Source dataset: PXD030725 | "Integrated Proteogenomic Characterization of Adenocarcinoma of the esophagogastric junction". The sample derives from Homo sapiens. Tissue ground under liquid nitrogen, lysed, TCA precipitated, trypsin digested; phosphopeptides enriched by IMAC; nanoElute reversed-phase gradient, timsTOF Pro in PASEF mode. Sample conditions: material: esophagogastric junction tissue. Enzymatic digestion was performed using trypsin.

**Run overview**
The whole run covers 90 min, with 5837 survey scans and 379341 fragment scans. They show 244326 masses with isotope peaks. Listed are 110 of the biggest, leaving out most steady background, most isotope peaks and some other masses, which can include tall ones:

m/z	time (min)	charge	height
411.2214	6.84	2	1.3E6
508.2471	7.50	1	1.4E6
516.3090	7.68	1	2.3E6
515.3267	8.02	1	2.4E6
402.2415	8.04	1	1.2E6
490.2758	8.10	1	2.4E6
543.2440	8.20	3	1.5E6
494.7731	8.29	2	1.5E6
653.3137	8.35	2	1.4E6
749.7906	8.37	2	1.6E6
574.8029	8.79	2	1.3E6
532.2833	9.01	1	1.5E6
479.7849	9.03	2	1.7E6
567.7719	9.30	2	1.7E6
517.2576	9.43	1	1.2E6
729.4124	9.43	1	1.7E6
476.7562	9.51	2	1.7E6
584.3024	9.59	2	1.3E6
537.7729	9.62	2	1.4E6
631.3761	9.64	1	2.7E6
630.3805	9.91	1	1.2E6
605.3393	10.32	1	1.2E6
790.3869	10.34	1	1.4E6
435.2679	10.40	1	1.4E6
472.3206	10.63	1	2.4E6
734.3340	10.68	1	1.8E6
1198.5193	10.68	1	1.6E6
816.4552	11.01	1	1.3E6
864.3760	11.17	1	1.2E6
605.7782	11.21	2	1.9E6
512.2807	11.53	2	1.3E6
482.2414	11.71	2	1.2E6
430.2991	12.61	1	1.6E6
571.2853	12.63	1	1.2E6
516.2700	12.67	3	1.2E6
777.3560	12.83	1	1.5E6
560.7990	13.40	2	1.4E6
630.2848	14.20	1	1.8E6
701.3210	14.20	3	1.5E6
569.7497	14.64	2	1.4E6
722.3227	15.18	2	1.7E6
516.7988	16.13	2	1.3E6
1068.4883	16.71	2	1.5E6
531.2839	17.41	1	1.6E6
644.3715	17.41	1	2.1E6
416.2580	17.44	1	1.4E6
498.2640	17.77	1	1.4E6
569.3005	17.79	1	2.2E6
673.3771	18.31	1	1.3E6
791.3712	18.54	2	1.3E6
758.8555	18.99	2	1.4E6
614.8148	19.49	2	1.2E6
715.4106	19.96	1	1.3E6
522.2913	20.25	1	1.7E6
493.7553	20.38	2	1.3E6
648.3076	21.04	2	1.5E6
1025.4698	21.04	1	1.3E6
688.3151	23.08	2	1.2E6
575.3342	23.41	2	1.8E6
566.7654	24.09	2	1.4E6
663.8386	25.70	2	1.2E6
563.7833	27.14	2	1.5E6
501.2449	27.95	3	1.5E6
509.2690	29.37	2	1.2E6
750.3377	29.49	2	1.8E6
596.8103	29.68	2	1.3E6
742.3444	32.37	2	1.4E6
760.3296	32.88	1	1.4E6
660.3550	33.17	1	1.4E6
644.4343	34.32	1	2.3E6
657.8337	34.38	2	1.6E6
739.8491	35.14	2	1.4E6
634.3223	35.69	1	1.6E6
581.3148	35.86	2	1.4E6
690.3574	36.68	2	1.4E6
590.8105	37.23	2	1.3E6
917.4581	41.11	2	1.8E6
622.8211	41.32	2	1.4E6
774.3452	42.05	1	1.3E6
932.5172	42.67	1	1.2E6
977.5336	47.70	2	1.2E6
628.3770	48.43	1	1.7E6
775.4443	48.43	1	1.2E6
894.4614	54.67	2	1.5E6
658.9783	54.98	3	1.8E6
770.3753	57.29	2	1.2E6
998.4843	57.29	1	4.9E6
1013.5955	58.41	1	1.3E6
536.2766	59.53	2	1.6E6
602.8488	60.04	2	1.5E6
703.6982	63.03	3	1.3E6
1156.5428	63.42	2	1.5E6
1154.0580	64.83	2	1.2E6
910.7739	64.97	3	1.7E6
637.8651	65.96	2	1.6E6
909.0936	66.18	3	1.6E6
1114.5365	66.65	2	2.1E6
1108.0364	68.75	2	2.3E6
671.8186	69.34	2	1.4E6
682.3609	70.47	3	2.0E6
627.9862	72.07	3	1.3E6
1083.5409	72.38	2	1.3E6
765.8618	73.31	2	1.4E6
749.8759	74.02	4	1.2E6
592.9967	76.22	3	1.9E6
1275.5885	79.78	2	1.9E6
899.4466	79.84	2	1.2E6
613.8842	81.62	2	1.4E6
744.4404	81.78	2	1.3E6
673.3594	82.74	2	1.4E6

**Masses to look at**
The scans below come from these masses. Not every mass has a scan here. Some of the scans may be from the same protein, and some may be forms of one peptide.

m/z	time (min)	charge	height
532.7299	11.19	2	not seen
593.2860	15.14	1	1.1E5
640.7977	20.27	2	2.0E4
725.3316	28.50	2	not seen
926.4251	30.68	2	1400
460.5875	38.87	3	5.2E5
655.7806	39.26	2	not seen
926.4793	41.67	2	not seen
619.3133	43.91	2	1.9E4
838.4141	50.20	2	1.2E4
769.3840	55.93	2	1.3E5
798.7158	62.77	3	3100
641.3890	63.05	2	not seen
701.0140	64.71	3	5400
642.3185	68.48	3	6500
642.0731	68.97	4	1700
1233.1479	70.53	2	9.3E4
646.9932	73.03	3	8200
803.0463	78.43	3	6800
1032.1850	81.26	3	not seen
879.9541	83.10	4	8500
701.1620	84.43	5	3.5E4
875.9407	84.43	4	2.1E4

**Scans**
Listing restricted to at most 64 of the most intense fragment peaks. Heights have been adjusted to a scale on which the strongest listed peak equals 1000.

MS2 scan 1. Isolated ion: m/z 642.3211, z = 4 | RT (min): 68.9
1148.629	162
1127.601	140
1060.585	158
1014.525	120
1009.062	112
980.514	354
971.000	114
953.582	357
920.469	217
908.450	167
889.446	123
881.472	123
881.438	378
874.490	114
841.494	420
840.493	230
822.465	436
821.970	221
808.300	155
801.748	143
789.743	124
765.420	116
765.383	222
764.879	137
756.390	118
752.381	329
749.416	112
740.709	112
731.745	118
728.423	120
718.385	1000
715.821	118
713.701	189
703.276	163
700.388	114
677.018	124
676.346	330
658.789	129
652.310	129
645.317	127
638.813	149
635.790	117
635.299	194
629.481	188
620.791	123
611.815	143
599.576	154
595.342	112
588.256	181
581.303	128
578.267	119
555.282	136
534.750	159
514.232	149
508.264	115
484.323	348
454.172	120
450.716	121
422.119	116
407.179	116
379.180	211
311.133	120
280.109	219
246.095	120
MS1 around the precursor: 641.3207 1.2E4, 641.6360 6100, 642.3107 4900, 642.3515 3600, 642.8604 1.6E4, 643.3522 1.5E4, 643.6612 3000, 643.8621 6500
ID: YFVESC[Carbamidomethyl]HPDVIQ[Deamidated]HLLQDPVIR
Confidence: 60%
Alternative assignments: YFVESC[Carbamidomethyl]HPDVIQHLLQDPVIR with an M+1 precursor (5%)
Either deamidation, or the instrument picked a heavier isotope.
Protein: General transcription and DNA repair factor IIH helicase/translocase subunit XPB (ERCC3, P19447), if the peptide is right
Peak assignments under the best match:
* 311.133 = b2
* 484.323 = y4
* 765.420 = y13-NH3 2+
* 801.748 = y20 3+
* 822.465 = y14 2+
* 840.493 = y7
* 953.582 = y8
* 971.000 = y16 2+
* 1014.525 = y17 2+

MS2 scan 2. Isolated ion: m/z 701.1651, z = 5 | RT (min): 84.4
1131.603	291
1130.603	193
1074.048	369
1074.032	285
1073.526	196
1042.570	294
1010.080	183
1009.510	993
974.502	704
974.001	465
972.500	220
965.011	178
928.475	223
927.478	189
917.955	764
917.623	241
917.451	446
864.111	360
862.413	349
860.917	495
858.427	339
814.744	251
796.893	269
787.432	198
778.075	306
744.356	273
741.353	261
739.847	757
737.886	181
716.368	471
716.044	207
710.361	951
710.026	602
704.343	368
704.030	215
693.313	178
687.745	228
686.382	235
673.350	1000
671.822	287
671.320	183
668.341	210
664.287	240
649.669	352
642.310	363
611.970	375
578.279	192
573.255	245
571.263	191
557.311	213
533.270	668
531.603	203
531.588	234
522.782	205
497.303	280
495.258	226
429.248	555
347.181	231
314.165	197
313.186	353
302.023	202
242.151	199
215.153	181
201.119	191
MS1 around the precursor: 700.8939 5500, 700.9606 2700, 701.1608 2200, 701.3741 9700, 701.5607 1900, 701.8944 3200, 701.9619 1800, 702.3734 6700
ID: MALIQLGSVEEAIQALIELHNHDLGENHHLR with an M+1 precursor
Confidence: 60%
Alternative assignments: MALIQLGSVEEAIQ[Deamidated]ALIELHNHDLGENHHLR (25%)
Either deamidation, or the instrument picked a heavier isotope.
Protein: Polypyrimidine tract-binding protein 3 (PTBP3, O95758)
Peak assignments under the best match:
* 313.186 = int AIQ
* 429.248 = b4
* 557.311 = b5
* 611.970 = y15 3+
* 649.669 = y16 3+
* 671.320 = y11 2+
* 671.822 = y11 2+ iso1
* 673.350 = y17 3+
* 716.044 = y18 3+
* 739.847 = y12 2+
* 860.917 = y14 2+
* 862.413 = y7
* 917.451 = y15 2+
* 917.955 = y15 2+ iso1
* 965.011 = y16-H2O 2+
* 974.001 = y16 2+
* 974.502 = y16 2+ iso1
* 1009.510 = y17 2+
* 1042.570 = b10
* 1073.526 = y9-NH3

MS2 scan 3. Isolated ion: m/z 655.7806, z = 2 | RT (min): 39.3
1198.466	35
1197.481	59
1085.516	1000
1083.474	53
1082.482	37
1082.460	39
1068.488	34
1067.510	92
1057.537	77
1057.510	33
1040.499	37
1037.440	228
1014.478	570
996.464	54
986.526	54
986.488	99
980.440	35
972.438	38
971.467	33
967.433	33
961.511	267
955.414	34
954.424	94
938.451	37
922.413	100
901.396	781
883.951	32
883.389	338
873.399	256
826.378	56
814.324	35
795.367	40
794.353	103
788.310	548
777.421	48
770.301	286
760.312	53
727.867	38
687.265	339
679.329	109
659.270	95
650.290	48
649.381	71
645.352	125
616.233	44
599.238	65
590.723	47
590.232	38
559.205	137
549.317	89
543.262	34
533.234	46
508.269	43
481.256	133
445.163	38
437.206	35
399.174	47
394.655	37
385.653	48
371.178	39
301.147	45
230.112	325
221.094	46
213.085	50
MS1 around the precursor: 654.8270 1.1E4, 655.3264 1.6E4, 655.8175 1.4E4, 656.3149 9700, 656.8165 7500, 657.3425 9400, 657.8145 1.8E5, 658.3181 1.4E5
ID: IC[Carbamidomethyl]DQDGNWFR
Confidence: 90%
Alternative assignments: none
Protein: Calcitonin gene-related peptide type 1 receptor (CALCRL, Q16602)
Peak assignments:
* 508.269 = y3
* 590.232 = y9-H2O 2+
* 590.723 = y9-NH3 2+
* 599.238 = y9 2+
* 679.329 = y5
* 794.353 = y6
* 922.413 = y7
* 1037.440 = y8
* 1197.481 = y9

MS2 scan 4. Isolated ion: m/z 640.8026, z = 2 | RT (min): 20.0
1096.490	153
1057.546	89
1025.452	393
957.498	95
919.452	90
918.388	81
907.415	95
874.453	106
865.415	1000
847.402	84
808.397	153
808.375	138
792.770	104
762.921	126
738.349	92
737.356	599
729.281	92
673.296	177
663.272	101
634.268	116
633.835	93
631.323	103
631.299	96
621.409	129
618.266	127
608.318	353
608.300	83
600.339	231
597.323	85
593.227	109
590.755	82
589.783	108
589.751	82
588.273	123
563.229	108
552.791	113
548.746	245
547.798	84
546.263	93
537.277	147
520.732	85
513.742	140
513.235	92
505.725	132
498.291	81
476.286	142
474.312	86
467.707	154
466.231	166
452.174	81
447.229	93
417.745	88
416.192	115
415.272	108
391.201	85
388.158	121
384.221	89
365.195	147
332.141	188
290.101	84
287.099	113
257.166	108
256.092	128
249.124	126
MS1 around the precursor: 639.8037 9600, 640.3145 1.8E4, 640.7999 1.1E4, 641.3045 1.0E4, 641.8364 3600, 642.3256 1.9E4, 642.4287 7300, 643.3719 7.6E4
ID: LAAC[Carbamidomethyl]GAEAAAYGR
Confidence: 99%
Alternative assignments: none
Protein: NADH dehydrogenase [ubiquinone] 1 alpha subcomplex assembly factor 8 (NDUFAF8, A1L188)
Peak assignments:
* 416.192 = b4
* 513.235 = y10 2+
* 537.277 = y5
* 548.746 = y11 2+
* 608.318 = y6
* 673.296 = b7
* 737.356 = y7
* 808.397 = y8
* 847.402 = y9-H2O
* 865.415 = y9
* 1025.452 = y10
* 1096.490 = y11

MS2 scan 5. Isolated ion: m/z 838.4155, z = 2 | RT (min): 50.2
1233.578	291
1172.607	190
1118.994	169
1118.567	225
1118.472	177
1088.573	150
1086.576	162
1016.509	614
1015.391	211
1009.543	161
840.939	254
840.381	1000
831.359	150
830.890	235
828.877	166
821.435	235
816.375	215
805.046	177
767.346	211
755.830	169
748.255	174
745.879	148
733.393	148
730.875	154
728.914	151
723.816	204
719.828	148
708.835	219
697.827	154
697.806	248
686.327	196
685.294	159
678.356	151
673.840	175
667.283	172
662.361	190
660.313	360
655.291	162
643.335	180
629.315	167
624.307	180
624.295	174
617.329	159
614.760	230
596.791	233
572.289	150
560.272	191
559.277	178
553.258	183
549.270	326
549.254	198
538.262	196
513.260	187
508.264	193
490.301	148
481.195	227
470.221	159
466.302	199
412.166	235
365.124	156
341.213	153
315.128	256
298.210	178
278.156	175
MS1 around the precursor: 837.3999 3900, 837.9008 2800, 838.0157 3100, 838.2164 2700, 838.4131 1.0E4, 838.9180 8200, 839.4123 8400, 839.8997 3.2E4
ID: ATASLDTPEGAIMGDVK
Confidence: 90%
Alternative assignments: none
Protein: Protein NLRC5 (NLRC5, Q86WI3)
Peak assignments:
* 549.270 = y5
* 559.277 = b6
* 660.313 = b7
* 662.361 = y6
* 733.393 = y7
* 1016.509 = y10

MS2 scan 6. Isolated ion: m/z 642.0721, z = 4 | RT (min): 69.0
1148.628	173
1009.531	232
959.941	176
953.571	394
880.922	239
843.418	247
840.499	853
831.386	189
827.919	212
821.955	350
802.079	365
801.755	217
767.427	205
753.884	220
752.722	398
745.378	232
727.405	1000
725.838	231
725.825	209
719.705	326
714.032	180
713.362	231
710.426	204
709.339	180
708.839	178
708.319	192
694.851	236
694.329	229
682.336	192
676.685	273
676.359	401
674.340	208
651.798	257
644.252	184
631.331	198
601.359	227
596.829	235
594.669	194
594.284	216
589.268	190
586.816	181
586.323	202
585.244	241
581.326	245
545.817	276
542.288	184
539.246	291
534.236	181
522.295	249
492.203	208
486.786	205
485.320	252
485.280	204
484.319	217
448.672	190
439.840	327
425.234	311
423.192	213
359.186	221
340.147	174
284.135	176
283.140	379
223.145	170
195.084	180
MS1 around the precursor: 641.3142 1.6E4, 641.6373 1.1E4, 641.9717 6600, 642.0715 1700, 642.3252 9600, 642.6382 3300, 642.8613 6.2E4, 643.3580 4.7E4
ID: YFVESC[Carbamidomethyl]HPDVIQHLLQDPVIR
Confidence: 90%
Alternative assignments: none
Protein: General transcription and DNA repair factor IIH helicase/translocase subunit XPB (ERCC3, P19447)
Peak assignments:
* 283.140 = a2
* 425.234 = int PDVI
* 484.319 = y4
* 539.246 = b4
* 545.817 = y9 2+
* 676.359 = y17 3+
* 727.405 = y6
* 821.955 = y14 2+
* 840.499 = y7
* 953.571 = y8

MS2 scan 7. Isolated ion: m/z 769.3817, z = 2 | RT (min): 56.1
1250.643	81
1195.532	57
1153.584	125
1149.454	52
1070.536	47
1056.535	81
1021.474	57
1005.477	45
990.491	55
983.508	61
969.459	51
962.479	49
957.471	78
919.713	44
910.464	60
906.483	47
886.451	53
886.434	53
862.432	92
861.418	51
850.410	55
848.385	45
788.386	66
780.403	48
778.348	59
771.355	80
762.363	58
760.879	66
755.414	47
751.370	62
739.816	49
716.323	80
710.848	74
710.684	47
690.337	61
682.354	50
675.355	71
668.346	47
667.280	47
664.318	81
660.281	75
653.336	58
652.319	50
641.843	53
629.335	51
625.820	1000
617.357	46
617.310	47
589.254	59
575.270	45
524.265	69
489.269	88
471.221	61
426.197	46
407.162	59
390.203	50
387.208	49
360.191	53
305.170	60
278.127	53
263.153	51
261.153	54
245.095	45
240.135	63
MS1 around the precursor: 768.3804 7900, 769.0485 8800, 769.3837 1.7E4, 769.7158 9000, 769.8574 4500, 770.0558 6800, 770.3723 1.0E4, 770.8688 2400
ID: GTEPPFSGIYLN[Deamidated]NK
Confidence: 80%
Alternative assignments: GTEPPFSGIYLNN[Deamidated]K (15%)
Same sequence; the site is what is uncertain.
Protein: Methionine-R-sulfoxide reductase B2, mitochondrial (MSRB2, Q9Y3D2)
Peak assignments under the best match:
* 261.153 = y2
* 471.221 = int EPPF
* 489.269 = y4
* 617.310 = y11-NH3 2+
* 625.820 = y11 2+
* 652.319 = y5
* 690.337 = y12 2+
* 716.323 = b7
* 760.879 = p-NH3 2+
* 886.434 = b9
* 1056.535 = y9
* 1153.584 = y10
* 1250.643 = y11

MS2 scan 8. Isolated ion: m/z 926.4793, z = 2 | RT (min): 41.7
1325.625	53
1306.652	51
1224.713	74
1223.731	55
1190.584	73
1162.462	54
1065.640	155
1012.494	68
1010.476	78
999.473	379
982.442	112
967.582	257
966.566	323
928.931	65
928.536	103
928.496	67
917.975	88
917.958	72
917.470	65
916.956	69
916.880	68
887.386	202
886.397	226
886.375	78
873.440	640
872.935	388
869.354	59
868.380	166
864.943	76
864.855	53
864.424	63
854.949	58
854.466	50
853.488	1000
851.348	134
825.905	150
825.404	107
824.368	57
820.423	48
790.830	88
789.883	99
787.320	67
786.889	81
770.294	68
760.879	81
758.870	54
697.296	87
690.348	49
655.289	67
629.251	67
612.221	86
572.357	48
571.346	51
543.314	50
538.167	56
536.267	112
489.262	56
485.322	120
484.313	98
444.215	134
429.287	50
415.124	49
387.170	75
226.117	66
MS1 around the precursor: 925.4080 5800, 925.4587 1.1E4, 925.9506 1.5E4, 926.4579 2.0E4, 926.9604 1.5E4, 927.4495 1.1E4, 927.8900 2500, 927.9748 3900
ID: SGGPSNEGTVLPGQSPVLR
Confidence: 90%
Alternative assignments: none
Protein: Polypyrimidine tract-binding protein 3 (PTBP3, O95758)
Peak assignments:
* 571.346 = y5
* 612.221 = b7-NH3
* 629.251 = b7
* 770.294 = b9-NH3
* 787.320 = b9
* 853.488 = y8
* 854.466 = y17 2+
* 868.380 = b10-H2O
* 869.354 = b10-NH3
* 886.397 = b10
* 917.470 = p-H2O 2+
* 917.975 = p-NH3 2+
* 966.566 = y9
* 982.442 = b11-NH3
* 999.473 = b11
* 1065.640 = y10
* 1223.731 = y12

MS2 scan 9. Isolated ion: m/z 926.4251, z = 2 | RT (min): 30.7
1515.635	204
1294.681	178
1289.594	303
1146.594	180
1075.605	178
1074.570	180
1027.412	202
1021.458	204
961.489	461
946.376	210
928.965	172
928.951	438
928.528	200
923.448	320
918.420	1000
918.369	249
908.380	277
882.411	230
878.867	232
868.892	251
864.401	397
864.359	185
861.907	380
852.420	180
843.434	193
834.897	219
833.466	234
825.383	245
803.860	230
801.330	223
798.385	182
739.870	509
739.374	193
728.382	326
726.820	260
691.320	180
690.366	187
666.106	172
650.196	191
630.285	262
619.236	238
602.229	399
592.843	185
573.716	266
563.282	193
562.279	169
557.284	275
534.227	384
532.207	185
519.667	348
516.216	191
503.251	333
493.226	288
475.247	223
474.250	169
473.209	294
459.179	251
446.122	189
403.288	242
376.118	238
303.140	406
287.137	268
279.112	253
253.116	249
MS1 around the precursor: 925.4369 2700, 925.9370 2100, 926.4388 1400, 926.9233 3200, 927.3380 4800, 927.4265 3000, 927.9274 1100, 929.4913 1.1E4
ID: not identified

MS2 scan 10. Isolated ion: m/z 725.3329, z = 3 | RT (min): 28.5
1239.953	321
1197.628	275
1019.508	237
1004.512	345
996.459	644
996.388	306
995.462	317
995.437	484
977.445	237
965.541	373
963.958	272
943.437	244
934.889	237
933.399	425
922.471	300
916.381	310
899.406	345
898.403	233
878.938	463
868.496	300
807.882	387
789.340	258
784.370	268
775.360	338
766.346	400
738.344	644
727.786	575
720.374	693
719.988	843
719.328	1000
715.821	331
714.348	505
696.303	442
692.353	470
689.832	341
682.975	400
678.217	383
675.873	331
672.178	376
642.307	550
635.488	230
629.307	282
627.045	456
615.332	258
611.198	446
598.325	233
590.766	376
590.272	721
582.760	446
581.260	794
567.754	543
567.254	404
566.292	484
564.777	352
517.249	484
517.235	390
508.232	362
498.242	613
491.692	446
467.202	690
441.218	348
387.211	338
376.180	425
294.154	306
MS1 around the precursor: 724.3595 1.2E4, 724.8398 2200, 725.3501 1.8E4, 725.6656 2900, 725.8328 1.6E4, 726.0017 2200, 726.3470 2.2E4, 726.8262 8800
ID: QC[Carbamidomethyl]EAHLGHVFPDGPGPN[Deamidated]GQR
Confidence: 65%
Alternative assignments: QC[Carbamidomethyl]EAHLGHVFPDGPGPNGQ[Deamidated]R (5%)
Same sequence; the site is what is uncertain.
Protein: Methionine-R-sulfoxide reductase B2, mitochondrial (MSRB2, Q9Y3D2), if the peptide is right
Peak assignments under the best match:
* 294.154 = int GHV
* 467.202 = b8 2+
* 508.232 = b9-NH3 2+
* 581.260 = b10-H2O 2+
* 590.272 = b10 2+
* 629.307 = y6
* 689.832 = y13 2+
* 696.303 = b12 2+
* 715.821 = b13-H2O 2+
* 719.328 = p-H2O 3+
* 766.346 = y8-NH3
* 878.938 = y17 2+
* 898.403 = y9
* 916.381 = b8-NH3
* 933.399 = b8
* 943.437 = y18 2+
* 977.445 = y10-H2O
* 995.462 = y10

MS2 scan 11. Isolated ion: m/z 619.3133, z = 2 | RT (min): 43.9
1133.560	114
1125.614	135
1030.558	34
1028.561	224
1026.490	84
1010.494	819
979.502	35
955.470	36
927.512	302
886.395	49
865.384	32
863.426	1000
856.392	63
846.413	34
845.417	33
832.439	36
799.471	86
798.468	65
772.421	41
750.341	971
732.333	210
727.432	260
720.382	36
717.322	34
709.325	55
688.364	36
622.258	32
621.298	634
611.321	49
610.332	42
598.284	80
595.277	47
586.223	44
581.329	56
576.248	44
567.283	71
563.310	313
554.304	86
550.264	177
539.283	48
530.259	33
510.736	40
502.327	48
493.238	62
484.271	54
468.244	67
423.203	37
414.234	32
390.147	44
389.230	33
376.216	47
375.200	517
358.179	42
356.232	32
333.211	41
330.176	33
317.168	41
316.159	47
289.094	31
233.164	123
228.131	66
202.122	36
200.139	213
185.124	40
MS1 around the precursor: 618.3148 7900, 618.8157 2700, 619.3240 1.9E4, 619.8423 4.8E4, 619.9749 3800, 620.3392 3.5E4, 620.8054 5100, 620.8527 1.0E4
ID: NLFIEAGC[Carbamidomethyl]SVK
Confidence: 99%
Alternative assignments: none
Protein: Polypyrimidine tract-binding protein 3 (PTBP3, O95758)
Peak assignments:
* 200.139 = a2
* 228.131 = b2
* 289.094 = int AGC[Carbamidomethyl]
* 333.211 = y3
* 358.179 = b3-NH3
* 375.200 = b3
* 493.238 = y4
* 550.264 = y5
* 621.298 = y6
* 688.364 = b6
* 732.333 = y7-H2O
* 750.341 = y7
* 845.417 = y8-H2O
* 846.413 = y8-H2O iso1
* 863.426 = y8
* 1010.494 = y9

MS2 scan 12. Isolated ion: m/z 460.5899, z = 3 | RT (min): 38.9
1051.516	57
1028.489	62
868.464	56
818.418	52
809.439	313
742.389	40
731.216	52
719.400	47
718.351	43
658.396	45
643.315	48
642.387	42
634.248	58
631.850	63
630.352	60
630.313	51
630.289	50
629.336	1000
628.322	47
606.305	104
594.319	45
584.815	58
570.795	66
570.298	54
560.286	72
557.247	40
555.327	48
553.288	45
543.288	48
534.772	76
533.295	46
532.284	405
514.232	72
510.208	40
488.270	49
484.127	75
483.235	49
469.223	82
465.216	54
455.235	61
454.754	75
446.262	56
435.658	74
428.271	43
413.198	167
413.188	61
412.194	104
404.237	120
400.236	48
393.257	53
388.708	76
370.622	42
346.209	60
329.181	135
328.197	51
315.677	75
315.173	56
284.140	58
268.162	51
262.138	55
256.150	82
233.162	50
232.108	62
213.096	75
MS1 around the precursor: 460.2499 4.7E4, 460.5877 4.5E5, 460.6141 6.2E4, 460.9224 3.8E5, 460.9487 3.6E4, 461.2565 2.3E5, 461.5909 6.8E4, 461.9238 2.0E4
ID: no peptide assigned

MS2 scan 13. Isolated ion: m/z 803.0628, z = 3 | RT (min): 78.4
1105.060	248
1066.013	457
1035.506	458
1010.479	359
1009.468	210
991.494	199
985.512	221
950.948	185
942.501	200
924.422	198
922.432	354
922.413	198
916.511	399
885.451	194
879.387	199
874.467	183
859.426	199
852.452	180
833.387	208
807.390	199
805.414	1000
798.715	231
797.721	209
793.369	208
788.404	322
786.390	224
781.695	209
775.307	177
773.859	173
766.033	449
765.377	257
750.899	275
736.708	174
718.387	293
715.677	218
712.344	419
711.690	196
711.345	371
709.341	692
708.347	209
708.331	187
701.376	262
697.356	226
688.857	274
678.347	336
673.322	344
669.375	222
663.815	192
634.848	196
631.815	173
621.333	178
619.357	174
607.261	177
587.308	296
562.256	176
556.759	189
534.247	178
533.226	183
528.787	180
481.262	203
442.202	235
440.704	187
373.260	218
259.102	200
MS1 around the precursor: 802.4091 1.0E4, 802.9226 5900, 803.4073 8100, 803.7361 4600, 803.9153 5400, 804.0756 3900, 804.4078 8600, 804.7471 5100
ID: LYLFLQHC[Carbamidomethyl]FGHWPLDASFR
Confidence: 90%
Alternative assignments: none
Protein: Sphingomyelin phosphodiesterase 4 (SMPD4, Q9NXE4)
Peak assignments:
* 793.369 = b12-NH3 2+
* 805.414 = y7
* 879.387 = y14 2+
* 991.494 = y8
* 1009.468 = y16 2+
* 1066.013 = y17 2+

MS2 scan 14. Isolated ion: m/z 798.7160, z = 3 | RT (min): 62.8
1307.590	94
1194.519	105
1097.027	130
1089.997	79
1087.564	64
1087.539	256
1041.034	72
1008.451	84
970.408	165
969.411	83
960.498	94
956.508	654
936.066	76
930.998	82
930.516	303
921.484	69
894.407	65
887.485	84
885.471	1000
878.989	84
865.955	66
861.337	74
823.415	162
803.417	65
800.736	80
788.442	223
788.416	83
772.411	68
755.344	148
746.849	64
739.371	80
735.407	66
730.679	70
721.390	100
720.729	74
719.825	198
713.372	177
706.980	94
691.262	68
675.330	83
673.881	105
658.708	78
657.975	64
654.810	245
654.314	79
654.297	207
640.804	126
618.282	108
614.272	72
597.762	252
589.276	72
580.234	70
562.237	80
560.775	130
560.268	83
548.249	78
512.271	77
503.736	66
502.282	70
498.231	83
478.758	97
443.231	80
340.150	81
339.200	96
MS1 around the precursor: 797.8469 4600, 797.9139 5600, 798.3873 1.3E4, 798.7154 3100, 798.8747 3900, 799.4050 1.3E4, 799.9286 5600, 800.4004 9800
ID: unknown

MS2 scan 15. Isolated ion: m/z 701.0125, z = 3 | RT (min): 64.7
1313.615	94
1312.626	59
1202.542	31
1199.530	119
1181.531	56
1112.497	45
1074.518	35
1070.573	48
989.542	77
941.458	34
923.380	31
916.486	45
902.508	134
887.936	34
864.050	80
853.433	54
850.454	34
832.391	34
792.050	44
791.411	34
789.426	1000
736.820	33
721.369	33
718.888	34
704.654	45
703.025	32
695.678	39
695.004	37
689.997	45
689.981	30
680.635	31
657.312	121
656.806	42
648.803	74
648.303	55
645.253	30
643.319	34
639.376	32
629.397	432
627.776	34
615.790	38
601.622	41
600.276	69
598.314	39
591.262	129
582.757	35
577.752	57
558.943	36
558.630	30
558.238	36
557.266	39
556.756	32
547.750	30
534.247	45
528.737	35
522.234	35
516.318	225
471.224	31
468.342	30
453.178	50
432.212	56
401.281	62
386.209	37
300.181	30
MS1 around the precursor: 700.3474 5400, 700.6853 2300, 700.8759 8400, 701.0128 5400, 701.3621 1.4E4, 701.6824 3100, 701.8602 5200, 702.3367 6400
ID: LAHC[Carbamidomethyl]DLGAHHSLLVGQLME
Confidence: 30%
Alternative assignments: PLYGNDRFEGYC[Carbamidomethyl]IDLLR (10%)
Different peptides fit this precursor.
Protein: Protein NLRC5 (NLRC5, Q86WI3), if the peptide is right
Peak assignments under the best match:
* 547.750 = b10-H2O 2+
* 556.756 = b10 2+
* 591.262 = b11-H2O 2+
* 600.276 = b11 2+
* 656.806 = b12 2+
* 695.004 = p-H2O 3+
* 789.426 = y7
* 791.411 = b15 2+
* 902.508 = y8
* 989.542 = y9
* 1112.497 = b10
* 1181.531 = b11-H2O
* 1199.530 = b11
* 1312.626 = b12

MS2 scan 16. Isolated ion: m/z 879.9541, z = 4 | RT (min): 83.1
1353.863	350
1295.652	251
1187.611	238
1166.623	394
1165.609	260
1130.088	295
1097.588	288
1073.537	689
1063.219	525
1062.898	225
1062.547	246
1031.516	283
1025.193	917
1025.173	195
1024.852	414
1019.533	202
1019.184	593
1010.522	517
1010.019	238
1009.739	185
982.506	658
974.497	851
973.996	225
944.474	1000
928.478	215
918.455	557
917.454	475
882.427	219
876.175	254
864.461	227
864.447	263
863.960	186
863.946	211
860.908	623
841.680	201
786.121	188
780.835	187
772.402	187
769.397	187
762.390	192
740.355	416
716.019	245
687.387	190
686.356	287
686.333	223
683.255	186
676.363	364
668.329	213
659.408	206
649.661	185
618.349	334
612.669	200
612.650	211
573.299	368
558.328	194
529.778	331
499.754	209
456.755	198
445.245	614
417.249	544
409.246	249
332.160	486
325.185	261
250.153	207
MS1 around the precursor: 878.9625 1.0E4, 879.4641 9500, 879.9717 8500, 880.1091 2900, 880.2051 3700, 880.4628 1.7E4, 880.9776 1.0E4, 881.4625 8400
ID: M[Oxidation]ALIQLGSVEEAIQALIELHNHDLGENHHLR
Confidence: 90%
Alternative assignments: none
Protein: Polypyrimidine tract-binding protein 3 (PTBP3, O95758)
Peak assignments:
* 332.160 = b3
* 417.249 = a4
* 445.245 = b4
* 573.299 = b5
* 649.661 = y16 3+
* 676.363 = y5
* 716.019 = y18 3+
* 860.908 = y14 2+
* 863.946 = p-CH4SO 4+
* 917.454 = y15 2+
* 944.474 = y25 3+
* 973.996 = y16 2+
* 1024.852 = y27 3+
* 1025.193 = y27 3+ iso1
* 1031.516 = b28 3+
* 1062.547 = y28 3+
* 1073.537 = y18 2+
* 1130.088 = y19 2+
* 1165.609 = y20 2+
* 1187.611 = b11

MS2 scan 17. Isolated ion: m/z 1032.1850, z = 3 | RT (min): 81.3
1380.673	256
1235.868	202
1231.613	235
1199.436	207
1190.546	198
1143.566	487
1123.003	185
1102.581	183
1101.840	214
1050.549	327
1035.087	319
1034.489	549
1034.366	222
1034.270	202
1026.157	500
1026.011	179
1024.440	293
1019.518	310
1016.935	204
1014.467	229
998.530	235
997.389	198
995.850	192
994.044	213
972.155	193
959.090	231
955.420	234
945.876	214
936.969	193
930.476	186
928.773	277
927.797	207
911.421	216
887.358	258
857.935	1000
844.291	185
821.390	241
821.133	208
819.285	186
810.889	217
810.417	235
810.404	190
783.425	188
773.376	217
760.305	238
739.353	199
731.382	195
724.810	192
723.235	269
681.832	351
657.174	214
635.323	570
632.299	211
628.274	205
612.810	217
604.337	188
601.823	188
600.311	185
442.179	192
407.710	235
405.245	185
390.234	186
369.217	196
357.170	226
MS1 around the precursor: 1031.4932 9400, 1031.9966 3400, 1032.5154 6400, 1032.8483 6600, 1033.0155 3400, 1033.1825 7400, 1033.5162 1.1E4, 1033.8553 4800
ID: YLSWFLPTEGSVPPPLSSSPGGTSPSPPPR
Confidence: 50%
Alternative assignments: TGC[Carbamidomethyl]HLLEVQNIITELC[Carbamidomethyl]RNVRTPDLDK (10%)
Different peptides fit this precursor.
Protein: Sphingomyelin phosphodiesterase 4 (SMPD4, Q9NXE4), if the peptide is right
Peak assignments under the best match:
* 369.217 = y3
* 810.417 = b6
* 857.935 = y18 2+
* 1380.673 = b12

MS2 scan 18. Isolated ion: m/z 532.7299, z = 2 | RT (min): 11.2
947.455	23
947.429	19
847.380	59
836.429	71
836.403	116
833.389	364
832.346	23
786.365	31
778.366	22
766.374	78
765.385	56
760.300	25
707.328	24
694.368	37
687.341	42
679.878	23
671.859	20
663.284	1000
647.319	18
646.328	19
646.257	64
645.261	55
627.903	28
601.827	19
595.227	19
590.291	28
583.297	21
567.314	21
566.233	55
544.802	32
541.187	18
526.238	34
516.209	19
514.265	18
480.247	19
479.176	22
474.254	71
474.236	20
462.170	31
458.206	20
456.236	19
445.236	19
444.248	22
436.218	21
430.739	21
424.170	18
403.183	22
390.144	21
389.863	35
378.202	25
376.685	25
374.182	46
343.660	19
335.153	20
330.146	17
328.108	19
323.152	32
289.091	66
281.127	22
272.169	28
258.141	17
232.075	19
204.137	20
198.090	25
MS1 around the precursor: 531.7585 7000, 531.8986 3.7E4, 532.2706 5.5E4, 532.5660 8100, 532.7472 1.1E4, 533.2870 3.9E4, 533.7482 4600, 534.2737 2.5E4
ID: AC[Carbamidomethyl]GLPSGSC[Carbamidomethyl]R
Confidence: 99%
Alternative assignments: none
Protein: Isoform 2 of Methionine-R-sulfoxide reductase B3 (MSRB3, Q8IXL7-2)
Peak assignments:
* 232.075 = b2
* 289.091 = b3
* 335.153 = y2
* 462.170 = y4-NH3
* 566.233 = y5
* 646.257 = y6-NH3
* 663.284 = y6
* 833.389 = y8

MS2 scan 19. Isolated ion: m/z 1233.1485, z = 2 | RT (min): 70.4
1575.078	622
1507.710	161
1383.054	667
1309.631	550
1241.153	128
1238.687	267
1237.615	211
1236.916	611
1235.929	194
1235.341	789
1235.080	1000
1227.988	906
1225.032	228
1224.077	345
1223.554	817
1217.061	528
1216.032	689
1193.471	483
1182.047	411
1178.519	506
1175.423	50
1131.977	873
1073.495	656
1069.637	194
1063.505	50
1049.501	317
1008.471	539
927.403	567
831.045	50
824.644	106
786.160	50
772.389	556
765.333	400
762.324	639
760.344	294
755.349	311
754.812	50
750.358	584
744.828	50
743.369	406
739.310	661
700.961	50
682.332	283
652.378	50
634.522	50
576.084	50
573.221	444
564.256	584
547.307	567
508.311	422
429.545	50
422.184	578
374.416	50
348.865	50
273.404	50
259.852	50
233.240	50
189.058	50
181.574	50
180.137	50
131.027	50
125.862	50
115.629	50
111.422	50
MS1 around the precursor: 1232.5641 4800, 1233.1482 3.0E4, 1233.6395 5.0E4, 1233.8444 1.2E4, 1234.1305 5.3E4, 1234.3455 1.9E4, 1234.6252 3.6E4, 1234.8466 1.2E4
ID: none found

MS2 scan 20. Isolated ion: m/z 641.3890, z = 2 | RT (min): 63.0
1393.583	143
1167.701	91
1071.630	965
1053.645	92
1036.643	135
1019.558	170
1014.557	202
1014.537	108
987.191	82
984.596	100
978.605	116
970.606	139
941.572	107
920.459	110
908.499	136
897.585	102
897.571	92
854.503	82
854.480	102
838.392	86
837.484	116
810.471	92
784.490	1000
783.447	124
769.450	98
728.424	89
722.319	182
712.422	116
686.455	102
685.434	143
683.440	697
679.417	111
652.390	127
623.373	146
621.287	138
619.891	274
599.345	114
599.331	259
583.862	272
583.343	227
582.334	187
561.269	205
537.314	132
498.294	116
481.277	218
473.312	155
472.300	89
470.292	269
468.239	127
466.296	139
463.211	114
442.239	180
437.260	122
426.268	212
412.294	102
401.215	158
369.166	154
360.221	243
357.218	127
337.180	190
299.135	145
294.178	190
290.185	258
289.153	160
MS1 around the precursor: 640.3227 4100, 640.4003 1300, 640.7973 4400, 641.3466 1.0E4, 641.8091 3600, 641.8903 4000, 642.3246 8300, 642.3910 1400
ID: not identified

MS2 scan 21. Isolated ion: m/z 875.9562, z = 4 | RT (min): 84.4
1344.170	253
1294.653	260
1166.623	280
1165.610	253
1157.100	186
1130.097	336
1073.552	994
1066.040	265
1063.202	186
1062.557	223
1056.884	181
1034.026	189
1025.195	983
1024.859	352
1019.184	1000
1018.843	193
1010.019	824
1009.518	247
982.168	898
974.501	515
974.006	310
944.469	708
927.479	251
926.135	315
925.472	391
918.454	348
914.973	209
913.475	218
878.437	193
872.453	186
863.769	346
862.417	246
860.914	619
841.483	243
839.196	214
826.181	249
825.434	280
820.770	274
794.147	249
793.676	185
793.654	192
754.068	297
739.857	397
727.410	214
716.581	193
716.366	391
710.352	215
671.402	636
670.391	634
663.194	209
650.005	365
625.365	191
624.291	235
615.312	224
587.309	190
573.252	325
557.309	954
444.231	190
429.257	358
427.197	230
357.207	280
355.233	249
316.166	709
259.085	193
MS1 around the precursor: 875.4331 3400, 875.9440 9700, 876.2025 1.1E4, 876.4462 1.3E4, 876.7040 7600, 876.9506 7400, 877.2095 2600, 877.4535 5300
Compared with scan 16, this peptide measures about 15.99 Da lighter. Shared peaks include that scan's y14 2+, y16 2+, y18 2+, y19 2+, y20 2+, y25 3+, y27 3+ and y28 3+. Shifted by that mass: that scan's b3 to 316.166, b4 to 429.257, b5 to 557.309.
ID: MALIQLGSVEEAIQALIELHNHDLGENHHLR
Confidence: 99%
Alternative assignments: none
Protein: Polypyrimidine tract-binding protein 3 (PTBP3, O95758)
Peak assignments:
* 316.166 = b3
* 355.233 = int LIQ
* 429.257 = b4
* 557.309 = b5
* 670.391 = b6
* 727.410 = b7
* 739.857 = y12 2+
* 825.434 = y29 4+
* 860.914 = y14 2+
* 862.417 = y7
* 925.472 = y24 3+
* 944.469 = y25 3+
* 974.006 = y16 2+
* 974.501 = y16 2+ iso1
* 982.168 = y26 3+
* 1009.518 = y17 2+
* 1024.859 = y27 3+
* 1025.195 = y27 3+ iso1
* 1062.557 = y28 3+
* 1073.552 = y18 2+
* 1130.097 = y19 2+
* 1157.100 = y20-NH3 2+
* 1165.610 = y20 2+
* 1294.653 = y22 2+
* 1344.170 = y23 2+

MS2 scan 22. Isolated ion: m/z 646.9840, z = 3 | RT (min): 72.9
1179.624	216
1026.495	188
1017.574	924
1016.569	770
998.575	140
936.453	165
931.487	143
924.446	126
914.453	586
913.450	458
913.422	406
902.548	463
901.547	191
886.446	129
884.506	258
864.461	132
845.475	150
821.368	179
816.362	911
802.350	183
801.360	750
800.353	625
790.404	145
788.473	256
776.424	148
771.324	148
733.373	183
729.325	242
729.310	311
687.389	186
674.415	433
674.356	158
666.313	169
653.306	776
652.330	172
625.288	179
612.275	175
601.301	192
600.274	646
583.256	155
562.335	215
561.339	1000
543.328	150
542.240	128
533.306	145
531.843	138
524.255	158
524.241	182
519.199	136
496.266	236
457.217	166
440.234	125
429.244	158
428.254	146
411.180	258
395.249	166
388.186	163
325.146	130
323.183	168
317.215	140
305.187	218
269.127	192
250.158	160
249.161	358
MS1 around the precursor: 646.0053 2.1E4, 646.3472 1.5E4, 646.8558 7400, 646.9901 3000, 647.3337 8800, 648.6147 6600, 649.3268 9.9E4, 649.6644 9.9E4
ID: C[Carbamidomethyl]IHLEYPLLAEYDFR
Confidence: 99%
Alternative assignments: none
Protein: General transcription and DNA repair factor IIH helicase/translocase subunit XPB (ERCC3, P19447)
Peak assignments:
* 411.180 = b3
* 457.217 = b7 2+
* 496.266 = a4
* 524.255 = b4
* 583.256 = y4-NH3
* 600.274 = y4
* 653.306 = b5
* 729.325 = y5
* 800.353 = y6
* 816.362 = b6
* 913.422 = b7
* 913.450 = y7
* 1026.495 = b8

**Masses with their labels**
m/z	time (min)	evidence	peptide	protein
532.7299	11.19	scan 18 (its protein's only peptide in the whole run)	AC[Carbamidomethyl]GLPSGSC[Carbamidomethyl]R	MSRB3 (rests on one peptide)
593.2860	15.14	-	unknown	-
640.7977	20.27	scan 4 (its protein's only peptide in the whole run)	LAAC[Carbamidomethyl]GAEAAAYGR	NDUFAF8 (rests on one peptide)
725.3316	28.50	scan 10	QC[Carbamidomethyl]EAHLGHVFPDGPGPN[Deamidated]GQR (uncertain)	MSRB2, if the peptide is right
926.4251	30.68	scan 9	unknown	-
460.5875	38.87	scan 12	unknown	-
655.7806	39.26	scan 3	IC[Carbamidomethyl]DQDGNWFR	CALCRL
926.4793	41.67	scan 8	SGGPSNEGTVLPGQSPVLR	PTBP3
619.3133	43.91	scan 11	NLFIEAGC[Carbamidomethyl]SVK	PTBP3
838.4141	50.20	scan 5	ATASLDTPEGAIMGDVK	NLRC5
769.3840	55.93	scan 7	GTEPPFSGIYLN[Deamidated]NK (site uncertain)	MSRB2
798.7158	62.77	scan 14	unknown	-
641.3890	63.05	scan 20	unknown	-
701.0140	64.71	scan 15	LAHC[Carbamidomethyl]DLGAHHSLLVGQLME (only a guess)	NLRC5, if the peptide is right
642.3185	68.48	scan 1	YFVESC[Carbamidomethyl]HPDVIQ[Deamidated]HLLQDPVIR (uncertain)	ERCC3, if the peptide is right
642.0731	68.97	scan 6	YFVESC[Carbamidomethyl]HPDVIQHLLQDPVIR	ERCC3
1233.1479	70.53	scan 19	unknown	-
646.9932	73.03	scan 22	C[Carbamidomethyl]IHLEYPLLAEYDFR	ERCC3
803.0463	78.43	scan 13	LYLFLQHC[Carbamidomethyl]FGHWPLDASFR	SMPD4
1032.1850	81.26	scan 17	YLSWFLPTEGSVPPPLSSSPGGTSPSPPPR (only a guess)	SMPD4, if the peptide is right
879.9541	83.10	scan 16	M[Oxidation]ALIQLGSVEEAIQALIELHNHDLGENHHLR	PTBP3
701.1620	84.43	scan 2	MALIQLGSVEEAIQALIELHNHDLGENHHLR with an M+1 precursor (uncertain)	PTBP3
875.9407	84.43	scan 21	MALIQLGSVEEAIQALIELHNHDLGENHHLR	PTBP3

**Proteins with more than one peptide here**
- Scans 2, 8, 11, 16 and 21: 3 peptides of Polypyrimidine tract-binding protein 3 (PTBP3, O95758). These scans cover residues 165-183, 493-503 and 514-544 of its 552 residues.
- Scans 6 and 22: 2 peptides of General transcription and DNA repair factor IIH helicase/translocase subunit XPB (ERCC3, P19447). These scans cover residues 175-195 and 284-298 of its 782 residues. Scan 1 may belong here too.